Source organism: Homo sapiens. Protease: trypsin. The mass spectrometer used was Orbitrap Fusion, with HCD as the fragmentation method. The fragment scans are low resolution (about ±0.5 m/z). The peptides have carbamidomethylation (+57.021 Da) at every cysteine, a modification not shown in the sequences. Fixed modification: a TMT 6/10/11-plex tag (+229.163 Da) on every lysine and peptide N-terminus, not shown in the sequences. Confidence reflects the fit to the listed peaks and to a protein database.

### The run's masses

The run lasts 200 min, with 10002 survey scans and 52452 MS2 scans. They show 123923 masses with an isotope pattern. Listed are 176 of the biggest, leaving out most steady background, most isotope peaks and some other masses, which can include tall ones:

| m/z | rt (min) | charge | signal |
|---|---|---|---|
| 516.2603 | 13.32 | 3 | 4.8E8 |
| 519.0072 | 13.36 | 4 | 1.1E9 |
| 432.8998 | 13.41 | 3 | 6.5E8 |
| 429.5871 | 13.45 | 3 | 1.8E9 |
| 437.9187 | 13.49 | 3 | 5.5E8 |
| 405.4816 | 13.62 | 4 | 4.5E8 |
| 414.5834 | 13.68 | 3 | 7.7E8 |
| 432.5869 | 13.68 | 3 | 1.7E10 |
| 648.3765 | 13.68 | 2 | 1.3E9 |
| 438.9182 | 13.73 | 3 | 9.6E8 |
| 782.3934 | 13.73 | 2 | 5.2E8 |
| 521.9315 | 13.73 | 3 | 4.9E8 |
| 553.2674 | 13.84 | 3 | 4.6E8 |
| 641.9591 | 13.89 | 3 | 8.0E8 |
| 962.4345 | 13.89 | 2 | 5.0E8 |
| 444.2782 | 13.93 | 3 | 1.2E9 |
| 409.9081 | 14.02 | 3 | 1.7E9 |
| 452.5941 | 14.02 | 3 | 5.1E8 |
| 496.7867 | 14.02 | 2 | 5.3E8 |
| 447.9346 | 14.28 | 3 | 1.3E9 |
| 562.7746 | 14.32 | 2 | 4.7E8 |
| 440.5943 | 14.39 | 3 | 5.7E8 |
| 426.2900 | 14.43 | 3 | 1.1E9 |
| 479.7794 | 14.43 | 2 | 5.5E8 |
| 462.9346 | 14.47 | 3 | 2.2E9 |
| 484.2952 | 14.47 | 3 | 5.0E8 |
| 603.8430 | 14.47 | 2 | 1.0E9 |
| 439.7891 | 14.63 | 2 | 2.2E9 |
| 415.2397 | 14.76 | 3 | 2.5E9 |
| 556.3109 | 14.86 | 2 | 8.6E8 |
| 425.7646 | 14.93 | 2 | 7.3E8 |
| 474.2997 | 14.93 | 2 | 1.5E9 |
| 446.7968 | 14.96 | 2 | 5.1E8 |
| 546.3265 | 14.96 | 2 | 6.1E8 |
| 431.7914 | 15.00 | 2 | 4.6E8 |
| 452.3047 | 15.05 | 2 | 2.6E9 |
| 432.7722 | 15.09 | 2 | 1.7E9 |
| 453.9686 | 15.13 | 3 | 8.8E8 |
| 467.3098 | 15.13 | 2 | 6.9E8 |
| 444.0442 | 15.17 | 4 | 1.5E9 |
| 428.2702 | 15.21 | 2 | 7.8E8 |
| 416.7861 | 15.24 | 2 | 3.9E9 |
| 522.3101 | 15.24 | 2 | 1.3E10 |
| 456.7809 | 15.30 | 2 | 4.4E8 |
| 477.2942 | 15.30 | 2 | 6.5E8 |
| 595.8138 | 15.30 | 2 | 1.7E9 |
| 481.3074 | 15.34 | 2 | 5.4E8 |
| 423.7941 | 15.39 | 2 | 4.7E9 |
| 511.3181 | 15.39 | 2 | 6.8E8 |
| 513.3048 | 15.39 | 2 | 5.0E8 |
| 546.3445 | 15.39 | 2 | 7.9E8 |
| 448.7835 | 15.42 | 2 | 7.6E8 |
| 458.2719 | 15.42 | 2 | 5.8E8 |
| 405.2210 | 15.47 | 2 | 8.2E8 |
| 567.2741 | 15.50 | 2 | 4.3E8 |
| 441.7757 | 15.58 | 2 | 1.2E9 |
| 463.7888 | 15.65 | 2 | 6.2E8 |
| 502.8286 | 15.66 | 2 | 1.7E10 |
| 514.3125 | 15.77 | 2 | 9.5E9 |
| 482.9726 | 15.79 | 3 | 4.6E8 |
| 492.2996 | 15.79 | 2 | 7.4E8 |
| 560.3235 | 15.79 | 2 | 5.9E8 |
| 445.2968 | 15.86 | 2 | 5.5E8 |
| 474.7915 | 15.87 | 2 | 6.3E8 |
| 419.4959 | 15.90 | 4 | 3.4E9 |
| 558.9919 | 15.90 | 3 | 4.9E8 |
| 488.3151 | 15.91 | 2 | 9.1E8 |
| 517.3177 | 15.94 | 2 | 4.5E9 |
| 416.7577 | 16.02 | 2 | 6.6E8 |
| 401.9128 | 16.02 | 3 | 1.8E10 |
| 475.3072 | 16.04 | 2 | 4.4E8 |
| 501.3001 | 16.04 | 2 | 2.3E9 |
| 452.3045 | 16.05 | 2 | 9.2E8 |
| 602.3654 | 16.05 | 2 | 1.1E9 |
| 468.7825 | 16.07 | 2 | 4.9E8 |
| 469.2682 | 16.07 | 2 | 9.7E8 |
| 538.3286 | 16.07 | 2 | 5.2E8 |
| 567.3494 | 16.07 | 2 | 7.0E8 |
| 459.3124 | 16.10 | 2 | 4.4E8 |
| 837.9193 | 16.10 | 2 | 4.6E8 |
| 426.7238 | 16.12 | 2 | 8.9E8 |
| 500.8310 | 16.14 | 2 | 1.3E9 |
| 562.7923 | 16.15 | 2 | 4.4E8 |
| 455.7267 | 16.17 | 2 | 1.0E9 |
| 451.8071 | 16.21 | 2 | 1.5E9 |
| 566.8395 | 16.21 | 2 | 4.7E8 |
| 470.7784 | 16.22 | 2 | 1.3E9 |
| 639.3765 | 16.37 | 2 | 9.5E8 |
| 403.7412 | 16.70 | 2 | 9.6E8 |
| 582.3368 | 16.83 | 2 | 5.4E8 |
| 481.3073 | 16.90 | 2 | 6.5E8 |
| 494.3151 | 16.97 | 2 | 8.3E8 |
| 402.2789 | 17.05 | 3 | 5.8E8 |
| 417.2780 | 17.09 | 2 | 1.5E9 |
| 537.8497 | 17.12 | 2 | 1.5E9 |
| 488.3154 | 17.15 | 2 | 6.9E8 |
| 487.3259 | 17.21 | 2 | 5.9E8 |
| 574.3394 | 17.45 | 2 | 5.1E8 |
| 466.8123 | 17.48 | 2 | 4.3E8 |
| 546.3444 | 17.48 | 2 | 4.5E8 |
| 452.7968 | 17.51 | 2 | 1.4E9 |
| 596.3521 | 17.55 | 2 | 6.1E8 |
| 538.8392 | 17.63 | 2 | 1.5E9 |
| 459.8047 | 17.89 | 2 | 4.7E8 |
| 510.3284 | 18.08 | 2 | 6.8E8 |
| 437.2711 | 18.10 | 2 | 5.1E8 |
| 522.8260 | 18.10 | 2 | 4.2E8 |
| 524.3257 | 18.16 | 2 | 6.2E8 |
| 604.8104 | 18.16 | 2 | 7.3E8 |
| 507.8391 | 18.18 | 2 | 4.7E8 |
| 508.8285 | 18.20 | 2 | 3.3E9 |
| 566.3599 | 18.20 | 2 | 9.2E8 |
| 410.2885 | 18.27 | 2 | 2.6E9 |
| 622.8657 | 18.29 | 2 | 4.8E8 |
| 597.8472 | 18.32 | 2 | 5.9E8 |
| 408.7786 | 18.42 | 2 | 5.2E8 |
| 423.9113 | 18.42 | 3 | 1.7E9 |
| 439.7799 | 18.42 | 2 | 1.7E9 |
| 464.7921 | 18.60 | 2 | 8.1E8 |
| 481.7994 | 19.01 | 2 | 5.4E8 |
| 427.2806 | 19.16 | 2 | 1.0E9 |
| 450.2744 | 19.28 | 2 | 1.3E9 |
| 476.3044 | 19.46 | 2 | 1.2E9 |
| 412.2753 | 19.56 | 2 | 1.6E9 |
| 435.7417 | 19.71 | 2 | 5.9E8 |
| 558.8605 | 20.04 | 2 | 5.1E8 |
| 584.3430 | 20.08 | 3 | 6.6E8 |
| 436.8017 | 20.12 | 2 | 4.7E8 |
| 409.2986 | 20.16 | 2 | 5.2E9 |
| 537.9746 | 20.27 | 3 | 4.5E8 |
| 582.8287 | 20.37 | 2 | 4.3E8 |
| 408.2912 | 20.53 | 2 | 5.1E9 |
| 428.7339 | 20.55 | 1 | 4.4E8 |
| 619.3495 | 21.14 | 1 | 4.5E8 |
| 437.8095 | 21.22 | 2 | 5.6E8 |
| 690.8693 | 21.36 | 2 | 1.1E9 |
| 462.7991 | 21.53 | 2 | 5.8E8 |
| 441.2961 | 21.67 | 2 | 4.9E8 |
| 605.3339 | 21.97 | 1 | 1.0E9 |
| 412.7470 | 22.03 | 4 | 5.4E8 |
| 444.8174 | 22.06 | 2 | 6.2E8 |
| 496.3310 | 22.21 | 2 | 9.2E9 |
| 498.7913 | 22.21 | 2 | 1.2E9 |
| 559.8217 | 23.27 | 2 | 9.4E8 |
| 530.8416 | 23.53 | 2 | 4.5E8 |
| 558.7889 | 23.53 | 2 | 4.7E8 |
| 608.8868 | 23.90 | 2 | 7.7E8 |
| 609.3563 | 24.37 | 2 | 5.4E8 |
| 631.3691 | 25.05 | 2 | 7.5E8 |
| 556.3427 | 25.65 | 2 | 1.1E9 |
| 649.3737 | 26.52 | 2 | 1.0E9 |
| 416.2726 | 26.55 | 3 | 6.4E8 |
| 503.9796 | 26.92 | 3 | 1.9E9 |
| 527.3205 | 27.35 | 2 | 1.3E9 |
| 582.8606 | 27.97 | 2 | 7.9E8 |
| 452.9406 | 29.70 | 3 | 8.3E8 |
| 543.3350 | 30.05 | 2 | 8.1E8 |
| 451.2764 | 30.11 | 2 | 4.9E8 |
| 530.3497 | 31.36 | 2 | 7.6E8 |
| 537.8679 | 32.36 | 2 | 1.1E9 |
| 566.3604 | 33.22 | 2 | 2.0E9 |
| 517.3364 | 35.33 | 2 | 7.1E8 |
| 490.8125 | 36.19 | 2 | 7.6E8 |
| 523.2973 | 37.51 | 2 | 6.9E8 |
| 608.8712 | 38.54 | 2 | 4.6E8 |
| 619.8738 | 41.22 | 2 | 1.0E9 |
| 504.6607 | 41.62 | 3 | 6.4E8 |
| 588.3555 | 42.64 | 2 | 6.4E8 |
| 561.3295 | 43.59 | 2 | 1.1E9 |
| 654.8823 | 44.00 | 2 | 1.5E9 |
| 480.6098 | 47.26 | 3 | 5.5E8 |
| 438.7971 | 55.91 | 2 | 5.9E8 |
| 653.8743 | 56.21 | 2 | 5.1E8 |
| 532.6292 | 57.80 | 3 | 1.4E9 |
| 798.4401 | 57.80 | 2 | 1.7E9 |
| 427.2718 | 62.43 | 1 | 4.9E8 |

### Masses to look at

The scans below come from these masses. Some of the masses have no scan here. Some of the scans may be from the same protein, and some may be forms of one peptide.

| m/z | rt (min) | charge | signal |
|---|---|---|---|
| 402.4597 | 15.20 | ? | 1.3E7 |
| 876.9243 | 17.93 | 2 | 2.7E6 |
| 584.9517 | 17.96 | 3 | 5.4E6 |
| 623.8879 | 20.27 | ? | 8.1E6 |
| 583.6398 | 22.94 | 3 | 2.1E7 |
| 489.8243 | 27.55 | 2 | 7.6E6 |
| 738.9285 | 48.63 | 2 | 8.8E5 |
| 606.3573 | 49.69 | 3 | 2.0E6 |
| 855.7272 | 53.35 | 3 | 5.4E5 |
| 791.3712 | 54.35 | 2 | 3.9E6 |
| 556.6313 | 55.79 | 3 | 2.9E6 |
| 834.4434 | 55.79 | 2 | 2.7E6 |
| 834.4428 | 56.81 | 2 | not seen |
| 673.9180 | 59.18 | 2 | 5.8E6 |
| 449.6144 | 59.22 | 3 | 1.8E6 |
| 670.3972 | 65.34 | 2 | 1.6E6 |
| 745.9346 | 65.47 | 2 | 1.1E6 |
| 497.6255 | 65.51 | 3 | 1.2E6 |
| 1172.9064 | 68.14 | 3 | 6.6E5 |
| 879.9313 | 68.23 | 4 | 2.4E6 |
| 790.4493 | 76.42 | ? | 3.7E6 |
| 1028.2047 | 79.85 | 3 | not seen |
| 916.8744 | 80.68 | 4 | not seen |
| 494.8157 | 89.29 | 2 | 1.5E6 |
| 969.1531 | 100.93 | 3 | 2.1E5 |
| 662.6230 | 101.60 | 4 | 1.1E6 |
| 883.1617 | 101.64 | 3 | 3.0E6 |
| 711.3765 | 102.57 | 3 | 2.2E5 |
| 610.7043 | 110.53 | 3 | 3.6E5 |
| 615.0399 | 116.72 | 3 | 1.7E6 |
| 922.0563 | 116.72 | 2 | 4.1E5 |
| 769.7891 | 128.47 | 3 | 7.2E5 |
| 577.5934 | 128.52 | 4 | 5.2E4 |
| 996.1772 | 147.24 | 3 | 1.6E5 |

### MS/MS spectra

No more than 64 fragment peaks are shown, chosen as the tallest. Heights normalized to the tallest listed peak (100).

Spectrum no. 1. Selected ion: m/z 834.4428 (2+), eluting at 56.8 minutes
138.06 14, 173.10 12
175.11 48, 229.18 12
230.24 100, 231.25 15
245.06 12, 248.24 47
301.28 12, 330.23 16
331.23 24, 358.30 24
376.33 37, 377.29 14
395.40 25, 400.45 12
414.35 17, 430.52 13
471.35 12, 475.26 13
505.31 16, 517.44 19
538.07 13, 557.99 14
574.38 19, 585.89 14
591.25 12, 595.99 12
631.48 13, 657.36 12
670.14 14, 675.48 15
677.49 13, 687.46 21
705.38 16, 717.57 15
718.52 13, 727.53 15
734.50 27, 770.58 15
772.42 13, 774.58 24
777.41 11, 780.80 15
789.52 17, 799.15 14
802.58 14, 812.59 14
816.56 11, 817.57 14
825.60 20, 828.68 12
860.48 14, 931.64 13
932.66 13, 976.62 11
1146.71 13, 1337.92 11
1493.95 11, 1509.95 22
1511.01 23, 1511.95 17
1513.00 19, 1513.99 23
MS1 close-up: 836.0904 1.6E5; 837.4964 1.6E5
Best candidate: TSGVLSTTGTPFDR 98%
Source protein: Protocadherin Fat 1 (FAT1, Q14517)
Labelled peaks:
mz,ion
175.11,y1
774.58,b6
331.23,b1
687.46,b5
825.60,prec-H2O 2+
574.38,b4
475.26,b3
976.62,b8

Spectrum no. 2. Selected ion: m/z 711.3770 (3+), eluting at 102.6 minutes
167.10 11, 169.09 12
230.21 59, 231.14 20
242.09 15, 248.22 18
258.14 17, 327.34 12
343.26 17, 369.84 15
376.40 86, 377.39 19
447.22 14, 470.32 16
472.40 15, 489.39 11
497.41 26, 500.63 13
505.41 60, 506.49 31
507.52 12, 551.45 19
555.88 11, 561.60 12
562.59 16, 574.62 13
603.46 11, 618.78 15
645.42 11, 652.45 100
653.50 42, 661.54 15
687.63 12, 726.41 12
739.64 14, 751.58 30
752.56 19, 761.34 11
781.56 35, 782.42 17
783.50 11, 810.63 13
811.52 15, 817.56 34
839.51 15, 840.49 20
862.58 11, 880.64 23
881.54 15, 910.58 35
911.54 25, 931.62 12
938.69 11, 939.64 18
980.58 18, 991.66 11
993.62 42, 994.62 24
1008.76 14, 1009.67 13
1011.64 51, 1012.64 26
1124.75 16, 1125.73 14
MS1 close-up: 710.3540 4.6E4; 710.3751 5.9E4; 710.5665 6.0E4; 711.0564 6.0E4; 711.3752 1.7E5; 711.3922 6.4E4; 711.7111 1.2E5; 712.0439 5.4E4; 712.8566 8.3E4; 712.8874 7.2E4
Best candidate: YSATEETLQEVFEK 99%
Source protein: Nucleolin (NCL, P19338)
Labelled peaks:
mz,ion
652.45,b4 or y3
376.40,y1
505.41,y2
1011.64,b7
993.62,b7-H2O
781.56,b5
910.58,b6
751.58,y4
1012.64,b7 M+1
497.41,b7-H2O 2+
911.54,b6 M+1
994.62,b7-H2O M+1
880.64,y5
551.45,b3
752.56,y4 M+1
377.39,y1 M+1
782.42,b5 M+1
1124.75,b8
881.54,y5 M+1
1125.73,b8 M+1
1008.76,y6
561.60,y7 2+
862.58,y5-H2O
991.66,y6-NH3

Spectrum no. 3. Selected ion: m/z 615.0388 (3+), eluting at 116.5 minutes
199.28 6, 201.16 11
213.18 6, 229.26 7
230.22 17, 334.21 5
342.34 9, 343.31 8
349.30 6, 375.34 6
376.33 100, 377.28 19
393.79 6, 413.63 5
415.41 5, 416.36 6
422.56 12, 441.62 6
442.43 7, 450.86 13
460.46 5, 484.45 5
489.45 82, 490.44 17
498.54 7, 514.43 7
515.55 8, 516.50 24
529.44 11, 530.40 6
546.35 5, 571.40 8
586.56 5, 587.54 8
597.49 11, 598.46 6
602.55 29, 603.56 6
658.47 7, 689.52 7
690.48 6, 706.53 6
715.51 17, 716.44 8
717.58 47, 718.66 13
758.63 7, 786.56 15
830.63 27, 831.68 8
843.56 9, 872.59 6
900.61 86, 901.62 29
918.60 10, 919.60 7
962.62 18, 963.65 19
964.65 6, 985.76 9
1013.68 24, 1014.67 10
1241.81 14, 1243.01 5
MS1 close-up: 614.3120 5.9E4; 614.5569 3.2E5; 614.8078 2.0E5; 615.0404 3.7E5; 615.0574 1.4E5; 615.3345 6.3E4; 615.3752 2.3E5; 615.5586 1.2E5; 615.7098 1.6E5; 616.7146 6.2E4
Best candidate: LGNGSGAGGILDLLK 99%
Source protein: Histone lysine demethylase PHF8 (PHF8, Q9UPP1)
Labelled peaks:
mz,ion
376.33,y1
900.61,b9
489.45,y2
717.58,y4
901.62,b9 M+1
602.55,y3
830.63,y5
1013.68,b10
377.28,y1 M+1
490.44,y2 M+1
715.51,b6
786.56,b7
1241.81,b12
718.66,y4 M+1
450.86,b9 2+
422.56,b8 2+
529.44,y8 2+
1014.67,b10 M+1
843.56,b8
831.68,y5 M+1
716.44,b6 M+1
571.40,b4
498.54,b10-H2O 2+
514.43,b3
658.47,b5
393.79,b7 2+
603.56,y3 M+1

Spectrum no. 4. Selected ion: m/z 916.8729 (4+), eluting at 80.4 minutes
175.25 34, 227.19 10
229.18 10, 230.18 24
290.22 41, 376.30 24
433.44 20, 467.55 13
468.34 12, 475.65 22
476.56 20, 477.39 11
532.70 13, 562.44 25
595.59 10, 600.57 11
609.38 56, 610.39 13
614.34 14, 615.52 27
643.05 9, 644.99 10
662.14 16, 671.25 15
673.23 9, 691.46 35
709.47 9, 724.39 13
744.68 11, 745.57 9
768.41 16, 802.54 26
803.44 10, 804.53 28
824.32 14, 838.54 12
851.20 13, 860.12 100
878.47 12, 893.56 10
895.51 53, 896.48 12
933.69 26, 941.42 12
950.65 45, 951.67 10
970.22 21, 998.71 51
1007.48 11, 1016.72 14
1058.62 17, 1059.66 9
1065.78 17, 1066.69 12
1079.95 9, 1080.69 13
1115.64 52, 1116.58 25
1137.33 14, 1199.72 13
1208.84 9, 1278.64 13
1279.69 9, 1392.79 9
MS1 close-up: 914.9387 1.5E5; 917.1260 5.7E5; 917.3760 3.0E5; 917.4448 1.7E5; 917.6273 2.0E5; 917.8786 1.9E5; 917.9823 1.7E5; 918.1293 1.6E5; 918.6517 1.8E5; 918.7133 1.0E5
Best candidate: RGGDGYDGGYGGFDDYGGYNNYGYGNDGFDDR 99%
Source protein: Heterogeneous nuclear ribonucleoprotein H3 (HNRNPH3, P31942)
Labelled peaks:
mz,ion
860.12,b15 2+
609.38,y5
895.51,y8
1115.64,y10
998.71,b18 2+
950.65,b7
290.22,y2
175.25,y1
615.52,b4
802.54,b14 2+
1116.58,y10 M+1
970.22,b17 2+
1058.62,y9
1137.33,b20 2+
614.34,b10 2+
610.39,y5 M+1
1278.64,y11
724.39,y6
1199.72,a10
838.54,y7
878.47,y8-NH3
941.42,b16 2+
896.48,y8 M+1
1007.48,b8
951.67,b7 M+1
643.05,b11 2+
1059.66,y9 M+1
1079.95,b19 2+ or y19-H2O 2+
1392.79,y12
1279.69,y11 M+1

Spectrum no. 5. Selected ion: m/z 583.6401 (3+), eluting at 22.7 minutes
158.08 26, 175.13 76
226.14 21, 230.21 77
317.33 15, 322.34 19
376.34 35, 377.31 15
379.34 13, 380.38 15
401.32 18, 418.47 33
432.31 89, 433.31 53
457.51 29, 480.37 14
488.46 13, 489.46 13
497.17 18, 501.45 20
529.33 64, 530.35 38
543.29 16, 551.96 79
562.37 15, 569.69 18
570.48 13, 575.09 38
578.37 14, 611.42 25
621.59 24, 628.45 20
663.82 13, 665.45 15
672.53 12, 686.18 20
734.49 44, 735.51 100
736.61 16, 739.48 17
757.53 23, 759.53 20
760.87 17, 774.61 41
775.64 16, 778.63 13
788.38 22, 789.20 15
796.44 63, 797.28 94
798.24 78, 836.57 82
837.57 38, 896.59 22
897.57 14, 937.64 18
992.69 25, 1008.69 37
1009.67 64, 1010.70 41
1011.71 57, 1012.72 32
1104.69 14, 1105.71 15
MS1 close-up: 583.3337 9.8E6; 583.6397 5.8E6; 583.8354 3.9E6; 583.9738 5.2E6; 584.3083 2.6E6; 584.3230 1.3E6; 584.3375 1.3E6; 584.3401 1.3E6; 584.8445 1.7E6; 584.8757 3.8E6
Best candidate: GNQVERPQMTFGR 99%
Source protein: Protein SSX2 (SSX2, Q16385)
Labelled peaks:
mz,ion
836.57,y7
175.13,y1
529.33,b3
837.57,y7 M+1
457.51,b6 2+
158.08,y1-NH3
992.69,y8 or b7-H2O
757.53,b5
788.38,b12 2+
628.45,b4
501.45,a3
759.53,b11 2+
686.18,b10 2+
497.17,y8 2+ or b7-H2O 2+
401.32,b2
739.48,y6 or b5-H2O
480.37,y4
379.34,y3

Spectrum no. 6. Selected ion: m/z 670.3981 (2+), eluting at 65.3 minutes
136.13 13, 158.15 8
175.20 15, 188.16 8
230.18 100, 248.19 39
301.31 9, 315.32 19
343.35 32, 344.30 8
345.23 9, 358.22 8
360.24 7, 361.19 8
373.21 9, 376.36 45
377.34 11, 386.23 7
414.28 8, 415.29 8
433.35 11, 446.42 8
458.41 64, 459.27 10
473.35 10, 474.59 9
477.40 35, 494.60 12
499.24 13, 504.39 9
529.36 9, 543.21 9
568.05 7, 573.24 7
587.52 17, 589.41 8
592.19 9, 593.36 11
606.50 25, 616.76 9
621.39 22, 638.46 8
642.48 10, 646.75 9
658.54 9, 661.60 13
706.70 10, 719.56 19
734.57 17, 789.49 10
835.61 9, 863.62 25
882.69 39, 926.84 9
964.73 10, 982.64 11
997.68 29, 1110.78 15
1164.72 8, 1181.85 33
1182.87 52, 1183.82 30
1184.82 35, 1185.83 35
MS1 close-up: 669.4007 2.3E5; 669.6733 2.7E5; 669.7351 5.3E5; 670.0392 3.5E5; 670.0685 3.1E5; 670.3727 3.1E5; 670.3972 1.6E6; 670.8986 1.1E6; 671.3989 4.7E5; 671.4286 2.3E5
Best candidate: LDYLETK 99%
Source protein: Protocadherin Fat 1 (FAT1, Q14517)
Labelled peaks:
mz,ion
458.41,b2
376.36,y1
882.69,y5
477.40,y2
343.35,b1
997.68,y6
863.62,b5
606.50,y3
621.39,b3
315.32,a1
719.56,y4
734.57,b4
136.13,immonium Y
661.60,prec-H2O 2+
377.34,y1 M+1
459.27,b2 M+1
964.73,b6
835.61,a5
589.41,y3-NH3
360.24,y4 2+

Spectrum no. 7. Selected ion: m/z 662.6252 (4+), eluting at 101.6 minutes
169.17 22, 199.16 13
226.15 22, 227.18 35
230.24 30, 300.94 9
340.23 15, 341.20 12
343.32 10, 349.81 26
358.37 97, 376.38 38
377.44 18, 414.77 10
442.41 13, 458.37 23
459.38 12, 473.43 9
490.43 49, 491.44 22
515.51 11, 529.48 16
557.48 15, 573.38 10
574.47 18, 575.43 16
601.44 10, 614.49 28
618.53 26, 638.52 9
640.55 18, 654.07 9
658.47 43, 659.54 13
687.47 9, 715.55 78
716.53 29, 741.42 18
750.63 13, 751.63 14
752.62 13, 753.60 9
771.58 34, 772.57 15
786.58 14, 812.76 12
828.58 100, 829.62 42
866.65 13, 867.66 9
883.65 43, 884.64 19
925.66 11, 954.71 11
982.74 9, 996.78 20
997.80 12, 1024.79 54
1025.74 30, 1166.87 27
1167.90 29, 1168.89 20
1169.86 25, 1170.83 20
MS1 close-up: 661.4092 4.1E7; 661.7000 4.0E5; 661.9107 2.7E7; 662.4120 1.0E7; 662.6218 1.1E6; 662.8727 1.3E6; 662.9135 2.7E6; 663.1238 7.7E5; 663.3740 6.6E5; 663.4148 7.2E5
Best candidate: LDVTLGPVPEIGGSEAPAPQNK 99%
Source protein: Probable rRNA-processing protein EBP2 (EBNA1BP2, Q99848)
Labelled peaks:
mz,ion
828.58,b6
358.37,y1-H2O or y4 2+
715.55,y4
1024.79,b8
490.43,y2
883.65,y6
829.62,b6 M+1
376.38,y1
771.58,b5
1025.74,b8 M+1
716.53,y4 M+1
614.49,y10 2+
618.53,y3
458.37,b2
491.44,y2 M+1
884.64,y6 M+1
640.55,b4-H2O
529.48,a3
772.57,b5 M+1
557.48,b3
786.58,y5
442.41,y6 2+
812.76,y14 2+
954.71,y7
925.66,b7
601.44,y3-NH3
343.32,b1
473.43,y2-NH3

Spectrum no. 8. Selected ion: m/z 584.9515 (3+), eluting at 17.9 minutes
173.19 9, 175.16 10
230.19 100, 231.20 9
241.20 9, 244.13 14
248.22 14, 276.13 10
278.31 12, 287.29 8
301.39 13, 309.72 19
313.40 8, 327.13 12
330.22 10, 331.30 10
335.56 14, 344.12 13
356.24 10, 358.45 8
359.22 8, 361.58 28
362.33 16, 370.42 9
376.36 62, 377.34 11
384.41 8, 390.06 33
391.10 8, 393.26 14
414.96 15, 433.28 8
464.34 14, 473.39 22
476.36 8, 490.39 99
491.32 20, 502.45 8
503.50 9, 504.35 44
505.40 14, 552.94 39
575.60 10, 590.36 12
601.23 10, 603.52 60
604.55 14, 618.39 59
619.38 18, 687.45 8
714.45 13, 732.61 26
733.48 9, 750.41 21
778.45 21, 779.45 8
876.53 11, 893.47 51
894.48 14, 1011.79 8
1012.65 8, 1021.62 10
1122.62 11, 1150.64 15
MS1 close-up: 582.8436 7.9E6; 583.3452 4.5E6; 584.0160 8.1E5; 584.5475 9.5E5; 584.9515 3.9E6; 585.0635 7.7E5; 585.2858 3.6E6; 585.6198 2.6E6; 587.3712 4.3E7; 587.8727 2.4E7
Best candidate: CNNCDQELNK 99%
Source protein: Nucleolar protein 11 (NOL11, Q9H8H0)
Labelled peaks:
mz,ion
490.39,y2
376.36,y1
603.52,y3
618.39,b3
893.47,b5
504.35,b2
732.61,y4
473.39,y2-NH3
750.41,a4
778.45,b4
491.32,y2 M+1
619.38,b3 M+1
362.33,a1
1150.64,b7
894.48,b5 M+1
505.40,b2 M+1
604.55,y3 M+1
590.36,a3
377.34,y1 M+1
1021.62,b6
733.48,y4 M+1
502.45,b6-H2O 2+
779.45,b4 M+1
359.22,y1-NH3
358.45,y1-H2O
476.36,a2

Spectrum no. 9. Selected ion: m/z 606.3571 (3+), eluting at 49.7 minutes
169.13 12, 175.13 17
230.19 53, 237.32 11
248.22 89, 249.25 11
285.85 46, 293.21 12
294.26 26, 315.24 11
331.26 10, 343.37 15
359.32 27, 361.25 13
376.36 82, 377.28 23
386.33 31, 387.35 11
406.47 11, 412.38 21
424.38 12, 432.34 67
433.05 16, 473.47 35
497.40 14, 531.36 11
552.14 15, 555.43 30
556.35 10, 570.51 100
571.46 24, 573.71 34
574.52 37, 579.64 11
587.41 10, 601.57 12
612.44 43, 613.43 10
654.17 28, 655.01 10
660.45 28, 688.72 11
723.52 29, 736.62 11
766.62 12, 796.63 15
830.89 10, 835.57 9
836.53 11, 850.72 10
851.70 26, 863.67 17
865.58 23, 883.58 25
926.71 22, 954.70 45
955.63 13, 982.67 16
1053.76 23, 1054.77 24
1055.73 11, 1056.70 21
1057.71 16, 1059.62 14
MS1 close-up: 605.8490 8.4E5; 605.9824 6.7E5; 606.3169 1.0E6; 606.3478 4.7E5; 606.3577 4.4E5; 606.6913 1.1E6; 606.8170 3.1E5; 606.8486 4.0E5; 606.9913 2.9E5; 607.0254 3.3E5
Best candidate: EPVGPSSAPPVPPK 99%
Source protein: Regulation of nuclear pre-mRNA domain-containing protein 2 (RPRD2, Q5VT52)
Labelled peaks:
mz,ion
570.51,y3
376.36,y1
432.34,y6 2+
285.85,y3 2+
954.70,b8
612.44,b4
473.47,y2
555.43,b3
359.32,b1
883.58,b7
571.46,y3 M+1
377.28,y1 M+1
865.58,b7-H2O
863.67,y6
796.63,b6
955.63,b8 M+1
766.62,y5
237.32,y2 2+
613.43,b4 M+1
331.26,a1
556.35,b3 M+1

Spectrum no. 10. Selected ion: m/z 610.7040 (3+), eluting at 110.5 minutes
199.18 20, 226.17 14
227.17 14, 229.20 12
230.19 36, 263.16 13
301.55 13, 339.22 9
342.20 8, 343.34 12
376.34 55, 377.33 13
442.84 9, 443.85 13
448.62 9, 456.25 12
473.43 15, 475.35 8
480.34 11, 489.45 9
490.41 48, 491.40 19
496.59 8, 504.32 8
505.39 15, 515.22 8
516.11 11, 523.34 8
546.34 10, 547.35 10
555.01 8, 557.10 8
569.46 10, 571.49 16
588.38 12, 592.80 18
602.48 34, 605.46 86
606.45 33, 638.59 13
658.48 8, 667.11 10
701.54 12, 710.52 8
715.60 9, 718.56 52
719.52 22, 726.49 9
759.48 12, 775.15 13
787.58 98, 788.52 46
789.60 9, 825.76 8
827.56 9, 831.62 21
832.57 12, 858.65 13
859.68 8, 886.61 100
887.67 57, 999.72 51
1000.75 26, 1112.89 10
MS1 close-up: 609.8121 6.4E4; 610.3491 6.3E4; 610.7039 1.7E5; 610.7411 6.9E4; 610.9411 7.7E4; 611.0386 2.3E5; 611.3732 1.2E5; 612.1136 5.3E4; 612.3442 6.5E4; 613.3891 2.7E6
Best candidate: ILDSEVLLIDNK 99%
Source protein: DNA ligase 3 (LIG3, P49916)
Labelled peaks:
mz,ion
886.61,b6
787.58,b5
605.46,y3
887.67,b6 M+1
376.34,y1
718.56,y4
999.72,b7
490.41,y2
788.52,b5 M+1
606.45,y3 M+1
1000.75,b7 M+1
719.52,y4 M+1
831.62,y5
491.40,y2 M+1
571.49,b3
443.85,b6 2+
377.33,y1 M+1
588.38,y3-NH3
343.34,b1
832.57,y5 M+1
701.54,y4-NH3
1112.89,b8
658.48,b4
557.10,b8 2+

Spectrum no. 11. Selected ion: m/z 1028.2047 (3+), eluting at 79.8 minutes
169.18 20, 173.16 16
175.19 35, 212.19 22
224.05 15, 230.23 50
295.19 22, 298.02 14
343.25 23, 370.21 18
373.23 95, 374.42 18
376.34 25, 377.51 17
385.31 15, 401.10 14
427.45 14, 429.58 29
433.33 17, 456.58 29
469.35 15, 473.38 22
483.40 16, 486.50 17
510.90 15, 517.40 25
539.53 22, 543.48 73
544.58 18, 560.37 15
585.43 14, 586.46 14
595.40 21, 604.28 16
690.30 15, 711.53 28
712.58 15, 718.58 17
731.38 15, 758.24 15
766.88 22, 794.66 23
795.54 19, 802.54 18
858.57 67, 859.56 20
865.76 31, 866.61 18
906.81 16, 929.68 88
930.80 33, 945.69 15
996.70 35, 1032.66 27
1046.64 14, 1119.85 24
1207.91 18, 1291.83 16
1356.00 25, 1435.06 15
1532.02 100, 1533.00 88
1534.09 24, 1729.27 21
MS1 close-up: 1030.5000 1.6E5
Best candidate: LISPAM[Oxidation]APGSAGGPVPGGNSSSSSSVVIPTR 99%
Source protein: TBC1 domain family member 5 (TBC1D5, Q92609)
Labelled peaks:
mz,ion
1532.02,y16
373.23,y3
929.68,b7
1533.00,y16 M+1
543.48,b3
858.57,y8 or b6
175.19,y1
930.80,b7 M+1
456.58,b2
711.53,b5
1032.66,y10
1356.00,b28 2+ or b13
1119.85,y11
343.25,b1
766.88,y16 2+
473.38,y9 2+
544.58,b3 M+1
374.42,y3 M+1
486.50,y4
712.58,b5 M+1
560.37,y11 2+
469.35,y4-NH3
945.69,y9
585.43,y5

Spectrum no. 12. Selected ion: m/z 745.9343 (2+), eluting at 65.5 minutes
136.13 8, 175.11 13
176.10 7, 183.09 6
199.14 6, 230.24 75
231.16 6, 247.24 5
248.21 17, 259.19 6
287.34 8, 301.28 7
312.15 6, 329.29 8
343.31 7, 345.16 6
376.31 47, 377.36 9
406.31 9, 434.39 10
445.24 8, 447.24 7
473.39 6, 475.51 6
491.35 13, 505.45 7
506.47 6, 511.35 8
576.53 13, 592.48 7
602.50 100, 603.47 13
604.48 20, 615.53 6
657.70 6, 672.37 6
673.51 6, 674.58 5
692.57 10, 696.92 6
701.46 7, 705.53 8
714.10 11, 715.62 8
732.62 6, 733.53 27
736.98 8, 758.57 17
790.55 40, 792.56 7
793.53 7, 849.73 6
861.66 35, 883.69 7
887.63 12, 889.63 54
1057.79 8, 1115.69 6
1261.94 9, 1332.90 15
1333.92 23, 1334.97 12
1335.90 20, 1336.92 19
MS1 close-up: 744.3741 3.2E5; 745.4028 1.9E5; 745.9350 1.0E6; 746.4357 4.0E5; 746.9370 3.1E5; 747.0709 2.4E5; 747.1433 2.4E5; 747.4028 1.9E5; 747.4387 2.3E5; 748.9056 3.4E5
Best candidate: GFGLEGVPEK 99%
Source protein: Transcription factor 20 (TCF20, Q9UGU0)
Labelled peaks:
mz,ion
602.50,y3
889.63,b7
376.31,y1
790.55,b6
861.66,a7
733.53,b5
604.48,b4
758.57,y5
576.53,a4
491.35,b3
603.47,y3 M+1
887.63,y6
434.39,b2
377.36,y1 M+1
406.31,a2
715.62,b5-H2O
736.98,prec-H2O 2+
1057.79,y8
705.53,a5
287.34,b1
505.45,y2
701.46,y4
1115.69,b9
473.39,b3-H2O
259.19,a1

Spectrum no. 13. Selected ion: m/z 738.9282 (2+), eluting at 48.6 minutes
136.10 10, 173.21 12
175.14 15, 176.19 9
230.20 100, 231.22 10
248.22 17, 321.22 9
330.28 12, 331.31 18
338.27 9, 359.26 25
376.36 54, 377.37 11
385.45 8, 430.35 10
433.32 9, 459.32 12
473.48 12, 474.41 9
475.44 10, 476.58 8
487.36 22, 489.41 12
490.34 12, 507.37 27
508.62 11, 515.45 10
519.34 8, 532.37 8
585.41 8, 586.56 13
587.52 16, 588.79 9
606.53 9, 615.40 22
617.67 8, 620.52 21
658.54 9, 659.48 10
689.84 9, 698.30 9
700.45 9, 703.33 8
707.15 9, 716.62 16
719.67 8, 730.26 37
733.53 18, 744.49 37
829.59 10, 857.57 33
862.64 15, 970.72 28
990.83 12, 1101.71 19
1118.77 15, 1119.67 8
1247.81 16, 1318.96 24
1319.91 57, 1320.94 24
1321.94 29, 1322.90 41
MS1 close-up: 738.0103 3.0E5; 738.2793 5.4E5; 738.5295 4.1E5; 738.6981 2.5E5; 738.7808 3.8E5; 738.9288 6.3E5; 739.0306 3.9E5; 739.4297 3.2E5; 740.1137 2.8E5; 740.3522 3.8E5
Best candidate: EQQELLMK 99%
Source protein: WD repeat and HMG-box DNA-binding protein 1 (WDHD1, O75717)
Labelled peaks:
mz,ion
376.36,y1
730.26,prec-H2O 2+
744.49,b4
857.57,b5
970.72,b6
507.37,y2
359.26,b1
615.40,b3
487.36,b2
620.52,y3
1101.71,b7
733.53,y4
331.31,a1
587.52,a3
1118.77,y7
862.64,y5
489.41,y2-H2O
459.32,a2
377.37,y1 M+1
829.59,a5
1119.67,y7 M+1

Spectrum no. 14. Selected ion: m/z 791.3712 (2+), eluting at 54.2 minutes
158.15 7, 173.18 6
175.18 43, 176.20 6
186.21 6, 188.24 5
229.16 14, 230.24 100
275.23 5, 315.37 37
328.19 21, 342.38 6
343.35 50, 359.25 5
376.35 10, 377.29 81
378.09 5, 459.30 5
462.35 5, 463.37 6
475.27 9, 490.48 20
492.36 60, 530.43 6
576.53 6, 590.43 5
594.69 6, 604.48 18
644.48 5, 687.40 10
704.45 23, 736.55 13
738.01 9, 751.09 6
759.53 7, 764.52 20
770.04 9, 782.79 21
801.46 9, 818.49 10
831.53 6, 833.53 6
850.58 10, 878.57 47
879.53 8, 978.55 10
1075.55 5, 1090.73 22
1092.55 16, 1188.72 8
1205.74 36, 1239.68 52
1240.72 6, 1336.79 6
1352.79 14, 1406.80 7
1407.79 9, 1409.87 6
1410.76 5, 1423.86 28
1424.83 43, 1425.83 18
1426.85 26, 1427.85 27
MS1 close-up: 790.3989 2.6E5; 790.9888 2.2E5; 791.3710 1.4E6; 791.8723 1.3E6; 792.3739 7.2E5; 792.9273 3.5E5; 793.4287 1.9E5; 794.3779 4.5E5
Best candidate: IFNCNPDDMAR 99%
Source protein: DNA ligase 3 (LIG3, P49916)
Labelled peaks:
mz,ion
377.29,y3
492.36,y4
1239.68,y10
343.35,b1
878.57,b5
175.18,y1
315.37,a1
1205.74,b8
704.45,y6
1090.73,b7
782.79,prec-H2O 2+
490.48,b2
764.52,b4
604.48,b3
1092.55,y9
229.16,y2-NH3
736.55,a4
850.58,a5
978.55,y8
818.49,y7
687.40,y6-NH3
801.46,y7-NH3
475.27,y4-NH3
1407.79,b10
1188.72,b8-NH3
879.53,b5 M+1
158.15,y1-NH3
1336.79,b9
576.53,a3
1240.72,y10 M+1
359.25,y3-H2O
590.43,y5-NH3
1075.55,y9-NH3
462.35,a2
378.09,y3 M+1

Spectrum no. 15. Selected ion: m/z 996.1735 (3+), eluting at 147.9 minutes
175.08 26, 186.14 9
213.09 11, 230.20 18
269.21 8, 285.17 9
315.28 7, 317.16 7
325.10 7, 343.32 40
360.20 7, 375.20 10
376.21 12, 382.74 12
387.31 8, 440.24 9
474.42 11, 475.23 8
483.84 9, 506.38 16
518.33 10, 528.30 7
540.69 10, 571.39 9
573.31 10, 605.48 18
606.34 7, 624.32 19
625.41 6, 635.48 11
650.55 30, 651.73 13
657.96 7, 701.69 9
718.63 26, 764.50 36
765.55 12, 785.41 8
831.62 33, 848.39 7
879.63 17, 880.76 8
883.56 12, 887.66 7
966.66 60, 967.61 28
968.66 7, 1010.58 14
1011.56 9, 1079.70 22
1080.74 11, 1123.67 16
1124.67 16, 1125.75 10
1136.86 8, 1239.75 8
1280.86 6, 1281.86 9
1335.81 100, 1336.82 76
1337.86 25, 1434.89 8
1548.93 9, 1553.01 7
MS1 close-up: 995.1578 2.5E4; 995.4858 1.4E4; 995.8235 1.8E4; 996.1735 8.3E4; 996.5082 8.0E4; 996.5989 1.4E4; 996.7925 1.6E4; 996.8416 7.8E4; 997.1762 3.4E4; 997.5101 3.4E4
Best candidate: LPPLNSDIGGSSANVPDLMDEFIAER 99%
Source protein: Ral GTPase-activating protein subunit alpha-1 (RALGAPA1, Q6GYQ0)
Labelled peaks:
mz,ion
1335.81,y11
1336.82,y11 M+1
966.66,b7
343.32,b1
764.50,y6
650.55,b4
967.61,b7 M+1
175.08,y1
1079.70,b8
879.63,y7
1123.67,y9
1010.58,y8
651.73,b4 M+1
382.74,y6 2+ or b5 2+
765.55,y6 M+1
1080.74,b8 M+1
635.48,y5
375.20,y3
1548.93,y13
483.84,b7 2+
1011.56,y8 M+1
880.76,y7 M+1
1136.86,b9
1434.89,y12
269.21,b3 2+
315.28,a1
1553.01,b14
1280.86,b11

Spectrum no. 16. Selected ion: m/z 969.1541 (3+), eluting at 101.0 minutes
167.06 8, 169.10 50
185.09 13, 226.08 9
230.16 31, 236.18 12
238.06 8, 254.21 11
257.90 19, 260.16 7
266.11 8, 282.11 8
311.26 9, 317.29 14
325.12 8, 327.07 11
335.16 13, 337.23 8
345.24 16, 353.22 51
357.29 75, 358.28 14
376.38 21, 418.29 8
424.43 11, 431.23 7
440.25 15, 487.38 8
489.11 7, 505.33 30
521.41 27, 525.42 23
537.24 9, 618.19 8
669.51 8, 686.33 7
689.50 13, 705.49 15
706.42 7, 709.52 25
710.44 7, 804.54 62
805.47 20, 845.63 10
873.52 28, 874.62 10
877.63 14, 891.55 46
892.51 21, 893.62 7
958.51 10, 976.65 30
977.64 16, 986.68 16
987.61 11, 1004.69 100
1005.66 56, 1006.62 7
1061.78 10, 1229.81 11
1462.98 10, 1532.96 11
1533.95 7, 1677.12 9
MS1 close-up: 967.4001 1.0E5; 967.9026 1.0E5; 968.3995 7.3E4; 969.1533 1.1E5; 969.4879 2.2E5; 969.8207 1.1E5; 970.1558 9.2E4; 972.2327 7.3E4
Best candidate: STSPSDSLPCSLAGSPAPSPAPSPAPAGL 99%
Source protein: Krueppel-like factor 16 (KLF16, Q9BXK1)
Labelled peaks:
mz,ion
1004.69,b8
357.29,y4
804.54,b6
1005.66,b8 M+1
891.55,b7
505.33,b3
976.65,a8
873.52,b7-H2O
709.52,y8
525.42,y6
892.51,b7 M+1
805.47,b6 M+1
986.68,b8-H2O
877.63,y10
317.29,b1
358.28,y4 M+1
689.50,b5
1229.81,y14
987.61,b8-H2O M+1
1532.96,b13
874.62,b7-H2O M+1
1061.78,y12
418.29,b2
487.38,b3-H2O
710.44,y8 M+1
1533.95,b13 M+1
260.16,y3

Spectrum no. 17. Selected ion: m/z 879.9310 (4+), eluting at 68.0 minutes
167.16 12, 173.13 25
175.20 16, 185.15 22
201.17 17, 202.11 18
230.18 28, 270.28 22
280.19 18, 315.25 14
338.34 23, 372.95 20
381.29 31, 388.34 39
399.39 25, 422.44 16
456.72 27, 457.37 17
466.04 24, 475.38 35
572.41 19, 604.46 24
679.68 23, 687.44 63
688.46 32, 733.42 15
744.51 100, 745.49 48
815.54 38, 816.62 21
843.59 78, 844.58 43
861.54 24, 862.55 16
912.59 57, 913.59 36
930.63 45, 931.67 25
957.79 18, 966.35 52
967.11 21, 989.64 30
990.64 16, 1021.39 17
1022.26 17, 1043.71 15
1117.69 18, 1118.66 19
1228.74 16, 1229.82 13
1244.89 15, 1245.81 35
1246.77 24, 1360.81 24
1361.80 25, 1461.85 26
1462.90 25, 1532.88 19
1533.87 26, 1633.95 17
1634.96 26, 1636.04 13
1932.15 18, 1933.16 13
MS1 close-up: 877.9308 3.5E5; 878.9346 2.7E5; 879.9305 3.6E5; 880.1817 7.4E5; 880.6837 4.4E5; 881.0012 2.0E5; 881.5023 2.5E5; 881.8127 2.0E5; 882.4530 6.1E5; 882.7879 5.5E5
Best candidate: GTPSDGVSLSNLTQPSLTATDQQQQEEHYR 99%
Source protein: Regulation of nuclear pre-mRNA domain-containing protein 2 (RPRD2, Q5VT52)
Labelled peaks:
mz,ion
744.51,b6
843.59,b7
687.44,b5
912.59,b8-H2O
966.35,y16 2+
745.49,b6 M+1
930.63,b8
844.58,b7 M+1
388.34,b2
815.54,a7
913.59,b8-H2O M+1
475.38,y3
1245.81,y9
688.46,b5 M+1
989.64,y7
1461.85,y11
1462.90,y11 M+1
1361.80,y10 M+1
931.67,b8 M+1
1246.77,y9 M+1
604.46,y4
1360.81,y10
861.54,y6
466.04,b8 2+
679.68,b12 2+
338.34,y2
372.95,b6 2+
1532.88,y12
572.41,b4
1117.69,y8
1633.95,y13
457.37,y3-H2O or a3
990.64,y7 M+1
422.44,b7 2+ or y6-H2O 2+
862.55,y6 M+1
1228.74,y21-H2O 2+ or y9-NH3
175.20,y1
733.42,y5
1043.71,b9
1244.89,b11

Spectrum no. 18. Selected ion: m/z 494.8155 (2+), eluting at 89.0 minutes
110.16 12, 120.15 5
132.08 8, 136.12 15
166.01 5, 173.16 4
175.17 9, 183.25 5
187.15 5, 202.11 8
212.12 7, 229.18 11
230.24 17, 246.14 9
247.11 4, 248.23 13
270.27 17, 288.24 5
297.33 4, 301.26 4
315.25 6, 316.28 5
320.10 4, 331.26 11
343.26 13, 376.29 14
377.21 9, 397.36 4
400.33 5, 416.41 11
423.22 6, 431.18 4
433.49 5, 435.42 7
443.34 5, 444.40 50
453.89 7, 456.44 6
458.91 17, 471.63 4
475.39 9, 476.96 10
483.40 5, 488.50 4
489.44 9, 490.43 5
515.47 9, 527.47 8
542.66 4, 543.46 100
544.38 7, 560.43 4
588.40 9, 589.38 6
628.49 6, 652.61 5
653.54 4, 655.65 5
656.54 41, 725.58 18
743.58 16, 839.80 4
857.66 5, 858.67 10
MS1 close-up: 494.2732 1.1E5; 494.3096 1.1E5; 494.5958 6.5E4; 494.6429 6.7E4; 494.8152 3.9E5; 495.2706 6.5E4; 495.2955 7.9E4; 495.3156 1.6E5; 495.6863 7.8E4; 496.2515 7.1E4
Best candidate: TLVLSNL 99%
Source protein: Nucleolin (NCL, P19338)
Labelled peaks:
mz,ion
543.46,b3
444.40,b2
656.54,b4
725.58,b5-H2O
743.58,b5
416.41,a2
331.26,b1
229.18,y2-NH3
246.14,y2
515.47,a3
132.08,y1
527.47,y5-H2O
544.38,b3 M+1
315.25,y3-H2O
628.49,a4
857.66,b6

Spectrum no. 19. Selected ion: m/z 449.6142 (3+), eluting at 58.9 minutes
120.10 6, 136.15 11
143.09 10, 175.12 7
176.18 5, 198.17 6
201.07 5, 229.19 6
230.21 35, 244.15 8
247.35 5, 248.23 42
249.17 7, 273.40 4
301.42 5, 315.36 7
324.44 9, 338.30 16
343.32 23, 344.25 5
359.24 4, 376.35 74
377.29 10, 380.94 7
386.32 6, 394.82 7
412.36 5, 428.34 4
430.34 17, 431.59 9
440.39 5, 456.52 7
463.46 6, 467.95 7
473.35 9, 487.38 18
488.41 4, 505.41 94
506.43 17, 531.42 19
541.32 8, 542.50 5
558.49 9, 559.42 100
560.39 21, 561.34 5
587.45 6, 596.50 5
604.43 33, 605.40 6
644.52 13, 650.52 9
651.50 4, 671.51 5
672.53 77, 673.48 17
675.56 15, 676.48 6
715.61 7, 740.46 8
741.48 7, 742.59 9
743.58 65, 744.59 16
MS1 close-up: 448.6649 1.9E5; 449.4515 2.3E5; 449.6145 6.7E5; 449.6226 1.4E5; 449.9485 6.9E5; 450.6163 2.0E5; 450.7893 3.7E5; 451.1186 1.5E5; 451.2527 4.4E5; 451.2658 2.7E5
Best candidate: LSELAVEK 99%
Source protein: WD repeat and HMG-box DNA-binding protein 1 (WDHD1, O75717)
Labelled peaks:
mz,ion
559.42,b3
505.41,y2
672.53,b4
376.35,y1
743.58,b5
604.43,y3
343.32,b1
560.39,b3 M+1
531.42,a3
487.38,y2-H2O
430.34,b2
673.48,b4 M+1
506.43,y2 M+1
338.30,y4 2+
744.59,b5 M+1
675.56,y4
377.29,y1 M+1
315.36,a1
394.82,y5 2+
605.40,y3 M+1
587.45,y3-NH3
676.48,y4 M+1
412.36,b2-H2O

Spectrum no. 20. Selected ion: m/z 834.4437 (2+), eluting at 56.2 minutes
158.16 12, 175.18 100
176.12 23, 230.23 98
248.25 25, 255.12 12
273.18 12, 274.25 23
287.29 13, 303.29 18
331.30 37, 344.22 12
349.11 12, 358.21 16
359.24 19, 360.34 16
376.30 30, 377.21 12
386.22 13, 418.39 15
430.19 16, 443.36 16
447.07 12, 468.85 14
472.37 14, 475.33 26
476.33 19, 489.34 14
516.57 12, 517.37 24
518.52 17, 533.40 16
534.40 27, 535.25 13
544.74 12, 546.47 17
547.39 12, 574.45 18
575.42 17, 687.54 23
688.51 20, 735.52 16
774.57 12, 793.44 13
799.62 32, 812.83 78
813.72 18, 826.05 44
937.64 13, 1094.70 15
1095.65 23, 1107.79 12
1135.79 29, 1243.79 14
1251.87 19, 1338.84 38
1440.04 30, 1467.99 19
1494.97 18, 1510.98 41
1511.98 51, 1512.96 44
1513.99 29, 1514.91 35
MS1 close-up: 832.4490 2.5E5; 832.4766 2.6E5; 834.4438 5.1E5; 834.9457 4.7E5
Same precursor as scan 1. Shared peaks include that scan's b1, b3, b4, b5, b6 and y1.
Best candidate: TSGVLSTTGTPFDR 99%
Source protein: Protocadherin Fat 1 (FAT1, Q14517)
Labelled peaks:
mz,ion
175.18,y1
331.30,b1
534.40,y4
475.33,b3
687.54,b5
303.29,a1
574.45,b4
546.47,a4
418.39,b2
1094.70,y10
793.44,y7
774.57,b6
158.16,y1-NH3
273.18,y2-NH3

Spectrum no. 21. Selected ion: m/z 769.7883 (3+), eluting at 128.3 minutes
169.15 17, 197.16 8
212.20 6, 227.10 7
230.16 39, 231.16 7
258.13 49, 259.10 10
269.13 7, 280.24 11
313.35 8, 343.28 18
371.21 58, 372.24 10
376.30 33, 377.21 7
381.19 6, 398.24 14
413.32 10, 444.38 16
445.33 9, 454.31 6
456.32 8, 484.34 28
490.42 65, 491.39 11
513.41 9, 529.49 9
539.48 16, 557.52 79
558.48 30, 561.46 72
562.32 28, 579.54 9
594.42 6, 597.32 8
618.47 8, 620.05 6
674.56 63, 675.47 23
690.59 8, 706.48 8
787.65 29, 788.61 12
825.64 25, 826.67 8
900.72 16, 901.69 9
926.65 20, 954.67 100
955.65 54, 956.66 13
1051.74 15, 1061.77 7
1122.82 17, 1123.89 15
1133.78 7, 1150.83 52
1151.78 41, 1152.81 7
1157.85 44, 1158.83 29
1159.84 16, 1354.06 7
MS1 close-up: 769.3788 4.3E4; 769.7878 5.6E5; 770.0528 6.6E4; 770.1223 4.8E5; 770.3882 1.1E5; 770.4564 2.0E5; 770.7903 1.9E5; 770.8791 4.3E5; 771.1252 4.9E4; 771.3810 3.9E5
Best candidate: LTLPNGEPVPCLLLANK 99%
Source protein: Ras-related protein Rab-7L1 (RAB29, O14966)
Labelled peaks:
mz,ion
954.67,b7
557.52,b3
561.46,y3
490.42,y2
674.56,y4
955.65,b7 M+1
1150.83,b9
1157.85,y8
1151.78,b9 M+1
376.30,y1
558.48,b3 M+1
1158.83,y8 M+1
787.65,y5
562.32,y3 M+1
825.64,b6
675.47,y4 M+1
926.65,a7
343.28,b1
539.48,b3-H2O
900.72,y6
444.38,b2
1051.74,b8
788.61,y5 M+1
491.39,y2 M+1
413.32,b6 2+
901.69,y6 M+1
579.54,y8 2+
529.49,a3
826.67,b6 M+1
1354.06,y10
377.21,y1 M+1
1133.78,b9-NH3
620.05,y9-H2O 2+

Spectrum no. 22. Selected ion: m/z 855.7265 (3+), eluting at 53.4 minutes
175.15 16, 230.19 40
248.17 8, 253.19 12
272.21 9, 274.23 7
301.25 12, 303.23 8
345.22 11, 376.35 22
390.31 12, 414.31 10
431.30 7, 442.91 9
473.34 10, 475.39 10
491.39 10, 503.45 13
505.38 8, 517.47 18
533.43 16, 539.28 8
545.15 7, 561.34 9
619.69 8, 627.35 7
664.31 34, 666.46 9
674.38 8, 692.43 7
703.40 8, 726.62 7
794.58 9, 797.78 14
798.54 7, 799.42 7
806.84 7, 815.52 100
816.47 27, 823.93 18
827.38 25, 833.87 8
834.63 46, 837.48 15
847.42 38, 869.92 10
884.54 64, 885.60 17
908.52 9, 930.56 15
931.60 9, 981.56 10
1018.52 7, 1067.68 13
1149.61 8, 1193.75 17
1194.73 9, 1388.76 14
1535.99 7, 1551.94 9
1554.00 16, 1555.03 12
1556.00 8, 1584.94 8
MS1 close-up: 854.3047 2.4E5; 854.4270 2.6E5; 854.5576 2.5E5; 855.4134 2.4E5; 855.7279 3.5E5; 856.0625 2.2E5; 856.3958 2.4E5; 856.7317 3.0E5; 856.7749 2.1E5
Best candidate: DGMMYGPPVGTYHDPSAQEAGR 99%
Source protein: Transcription factor 20 (TCF20, Q9UGU0)
Labelled peaks:
mz,ion
815.52,y8
884.54,b6
664.31,b4
816.47,y8 M+1
827.38,b5
885.60,b6 M+1
533.43,b3
175.15,y1
930.56,y9
1388.76,y13
1067.68,y10 or b18 2+
345.22,b1
869.92,y17 2+
414.31,y4-H2O or b5 2+
981.56,b7
931.60,y9 M+1
666.46,y12 2+
442.91,b6 2+
303.23,y3
1584.94,y15
1149.61,a9
505.38,a3

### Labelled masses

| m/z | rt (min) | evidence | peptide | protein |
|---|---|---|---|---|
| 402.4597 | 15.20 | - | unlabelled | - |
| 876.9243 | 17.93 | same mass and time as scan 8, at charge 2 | CNNCDQELNK | NOL11 |
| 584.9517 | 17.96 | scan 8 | CNNCDQELNK | NOL11 |
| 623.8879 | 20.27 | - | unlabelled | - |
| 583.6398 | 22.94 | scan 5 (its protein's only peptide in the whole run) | GNQVERPQMTFGR | SSX2 (rests on one peptide) |
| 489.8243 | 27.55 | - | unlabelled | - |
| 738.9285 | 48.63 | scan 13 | EQQELLMK | WDHD1 |
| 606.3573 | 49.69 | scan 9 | EPVGPSSAPPVPPK | RPRD2 |
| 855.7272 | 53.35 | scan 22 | DGMMYGPPVGTYHDPSAQEAGR | TCF20 |
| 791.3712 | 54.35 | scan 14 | IFNCNPDDMAR | LIG3 |
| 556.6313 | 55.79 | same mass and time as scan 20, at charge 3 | TSGVLSTTGTPFDR | FAT1 |
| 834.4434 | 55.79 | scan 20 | TSGVLSTTGTPFDR | FAT1 |
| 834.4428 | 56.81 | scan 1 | TSGVLSTTGTPFDR | FAT1 |
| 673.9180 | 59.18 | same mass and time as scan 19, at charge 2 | LSELAVEK | WDHD1 |
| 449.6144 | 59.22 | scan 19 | LSELAVEK | WDHD1 |
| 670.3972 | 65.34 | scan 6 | LDYLETK | FAT1 |
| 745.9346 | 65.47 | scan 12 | GFGLEGVPEK | TCF20 |
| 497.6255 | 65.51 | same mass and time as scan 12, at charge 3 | GFGLEGVPEK | TCF20 |
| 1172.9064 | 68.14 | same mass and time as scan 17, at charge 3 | GTPSDGVSLSNLTQPSLTATDQQQQEEHYR | RPRD2 |
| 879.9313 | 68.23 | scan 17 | GTPSDGVSLSNLTQPSLTATDQQQQEEHYR | RPRD2 |
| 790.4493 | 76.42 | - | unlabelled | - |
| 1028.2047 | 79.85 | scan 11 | LISPAM[Oxidation]APGSAGGPVPGGNSSSSSSVVIPTR | TBC1D5 |
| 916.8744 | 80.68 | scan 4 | RGGDGYDGGYGGFDDYGGYNNYGYGNDGFDDR | HNRNPH3 |
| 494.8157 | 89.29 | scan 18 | TLVLSNL | NCL |
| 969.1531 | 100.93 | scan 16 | STSPSDSLPCSLAGSPAPSPAPSPAPAGL | KLF16 |
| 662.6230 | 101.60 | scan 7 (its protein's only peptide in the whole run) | LDVTLGPVPEIGGSEAPAPQNK | EBNA1BP2 (rests on one peptide) |
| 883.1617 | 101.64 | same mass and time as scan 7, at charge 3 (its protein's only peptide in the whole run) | LDVTLGPVPEIGGSEAPAPQNK | EBNA1BP2 (rests on one peptide) |
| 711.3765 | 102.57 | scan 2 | YSATEETLQEVFEK | NCL |
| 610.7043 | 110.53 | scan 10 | ILDSEVLLIDNK | LIG3 |
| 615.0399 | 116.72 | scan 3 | LGNGSGAGGILDLLK | PHF8 |
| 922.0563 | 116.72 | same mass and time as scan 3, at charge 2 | LGNGSGAGGILDLLK | PHF8 |
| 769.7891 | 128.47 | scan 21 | LTLPNGEPVPCLLLANK | RAB29 |
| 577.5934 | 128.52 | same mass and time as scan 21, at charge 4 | LTLPNGEPVPCLLLANK | RAB29 |
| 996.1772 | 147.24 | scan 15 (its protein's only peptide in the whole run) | LPPLNSDIGGSSANVPDLMDEFIAER | RALGAPA1 (rests on one peptide) |

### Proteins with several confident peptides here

- Scans 1, 6 and 20: 2 peptides of Protocadherin Fat 1 (FAT1, Q14517). These scans cover residues 210-216 and 2028-2041 of its 4588 residues.
- Scans 2 and 18: 2 peptides of Nucleolin (NCL, P19338). These scans cover residues 487-493 and 495-508 of its 710 residues.
- Scans 9 and 17: 2 peptides of Regulation of nuclear pre-mRNA domain-containing protein 2 (RPRD2, Q5VT52). These scans cover residues 1033-1062 and 1208-1221 of its 1461 residues.
- Scans 10 and 14: 2 peptides of DNA ligase 3 (LIG3, P49916). These scans cover residues 333-343 and 556-567 of its 1009 residues.
- Scans 12 and 22: 2 peptides of Transcription factor 20 (TCF20, Q9UGU0). These scans cover residues 437-446 and 1141-1162 of its 1960 residues.
- Scans 13 and 19: 2 peptides of WD repeat and HMG-box DNA-binding protein 1 (WDHD1, O75717). These scans cover residues 760-767 and 812-819 of its 1129 residues.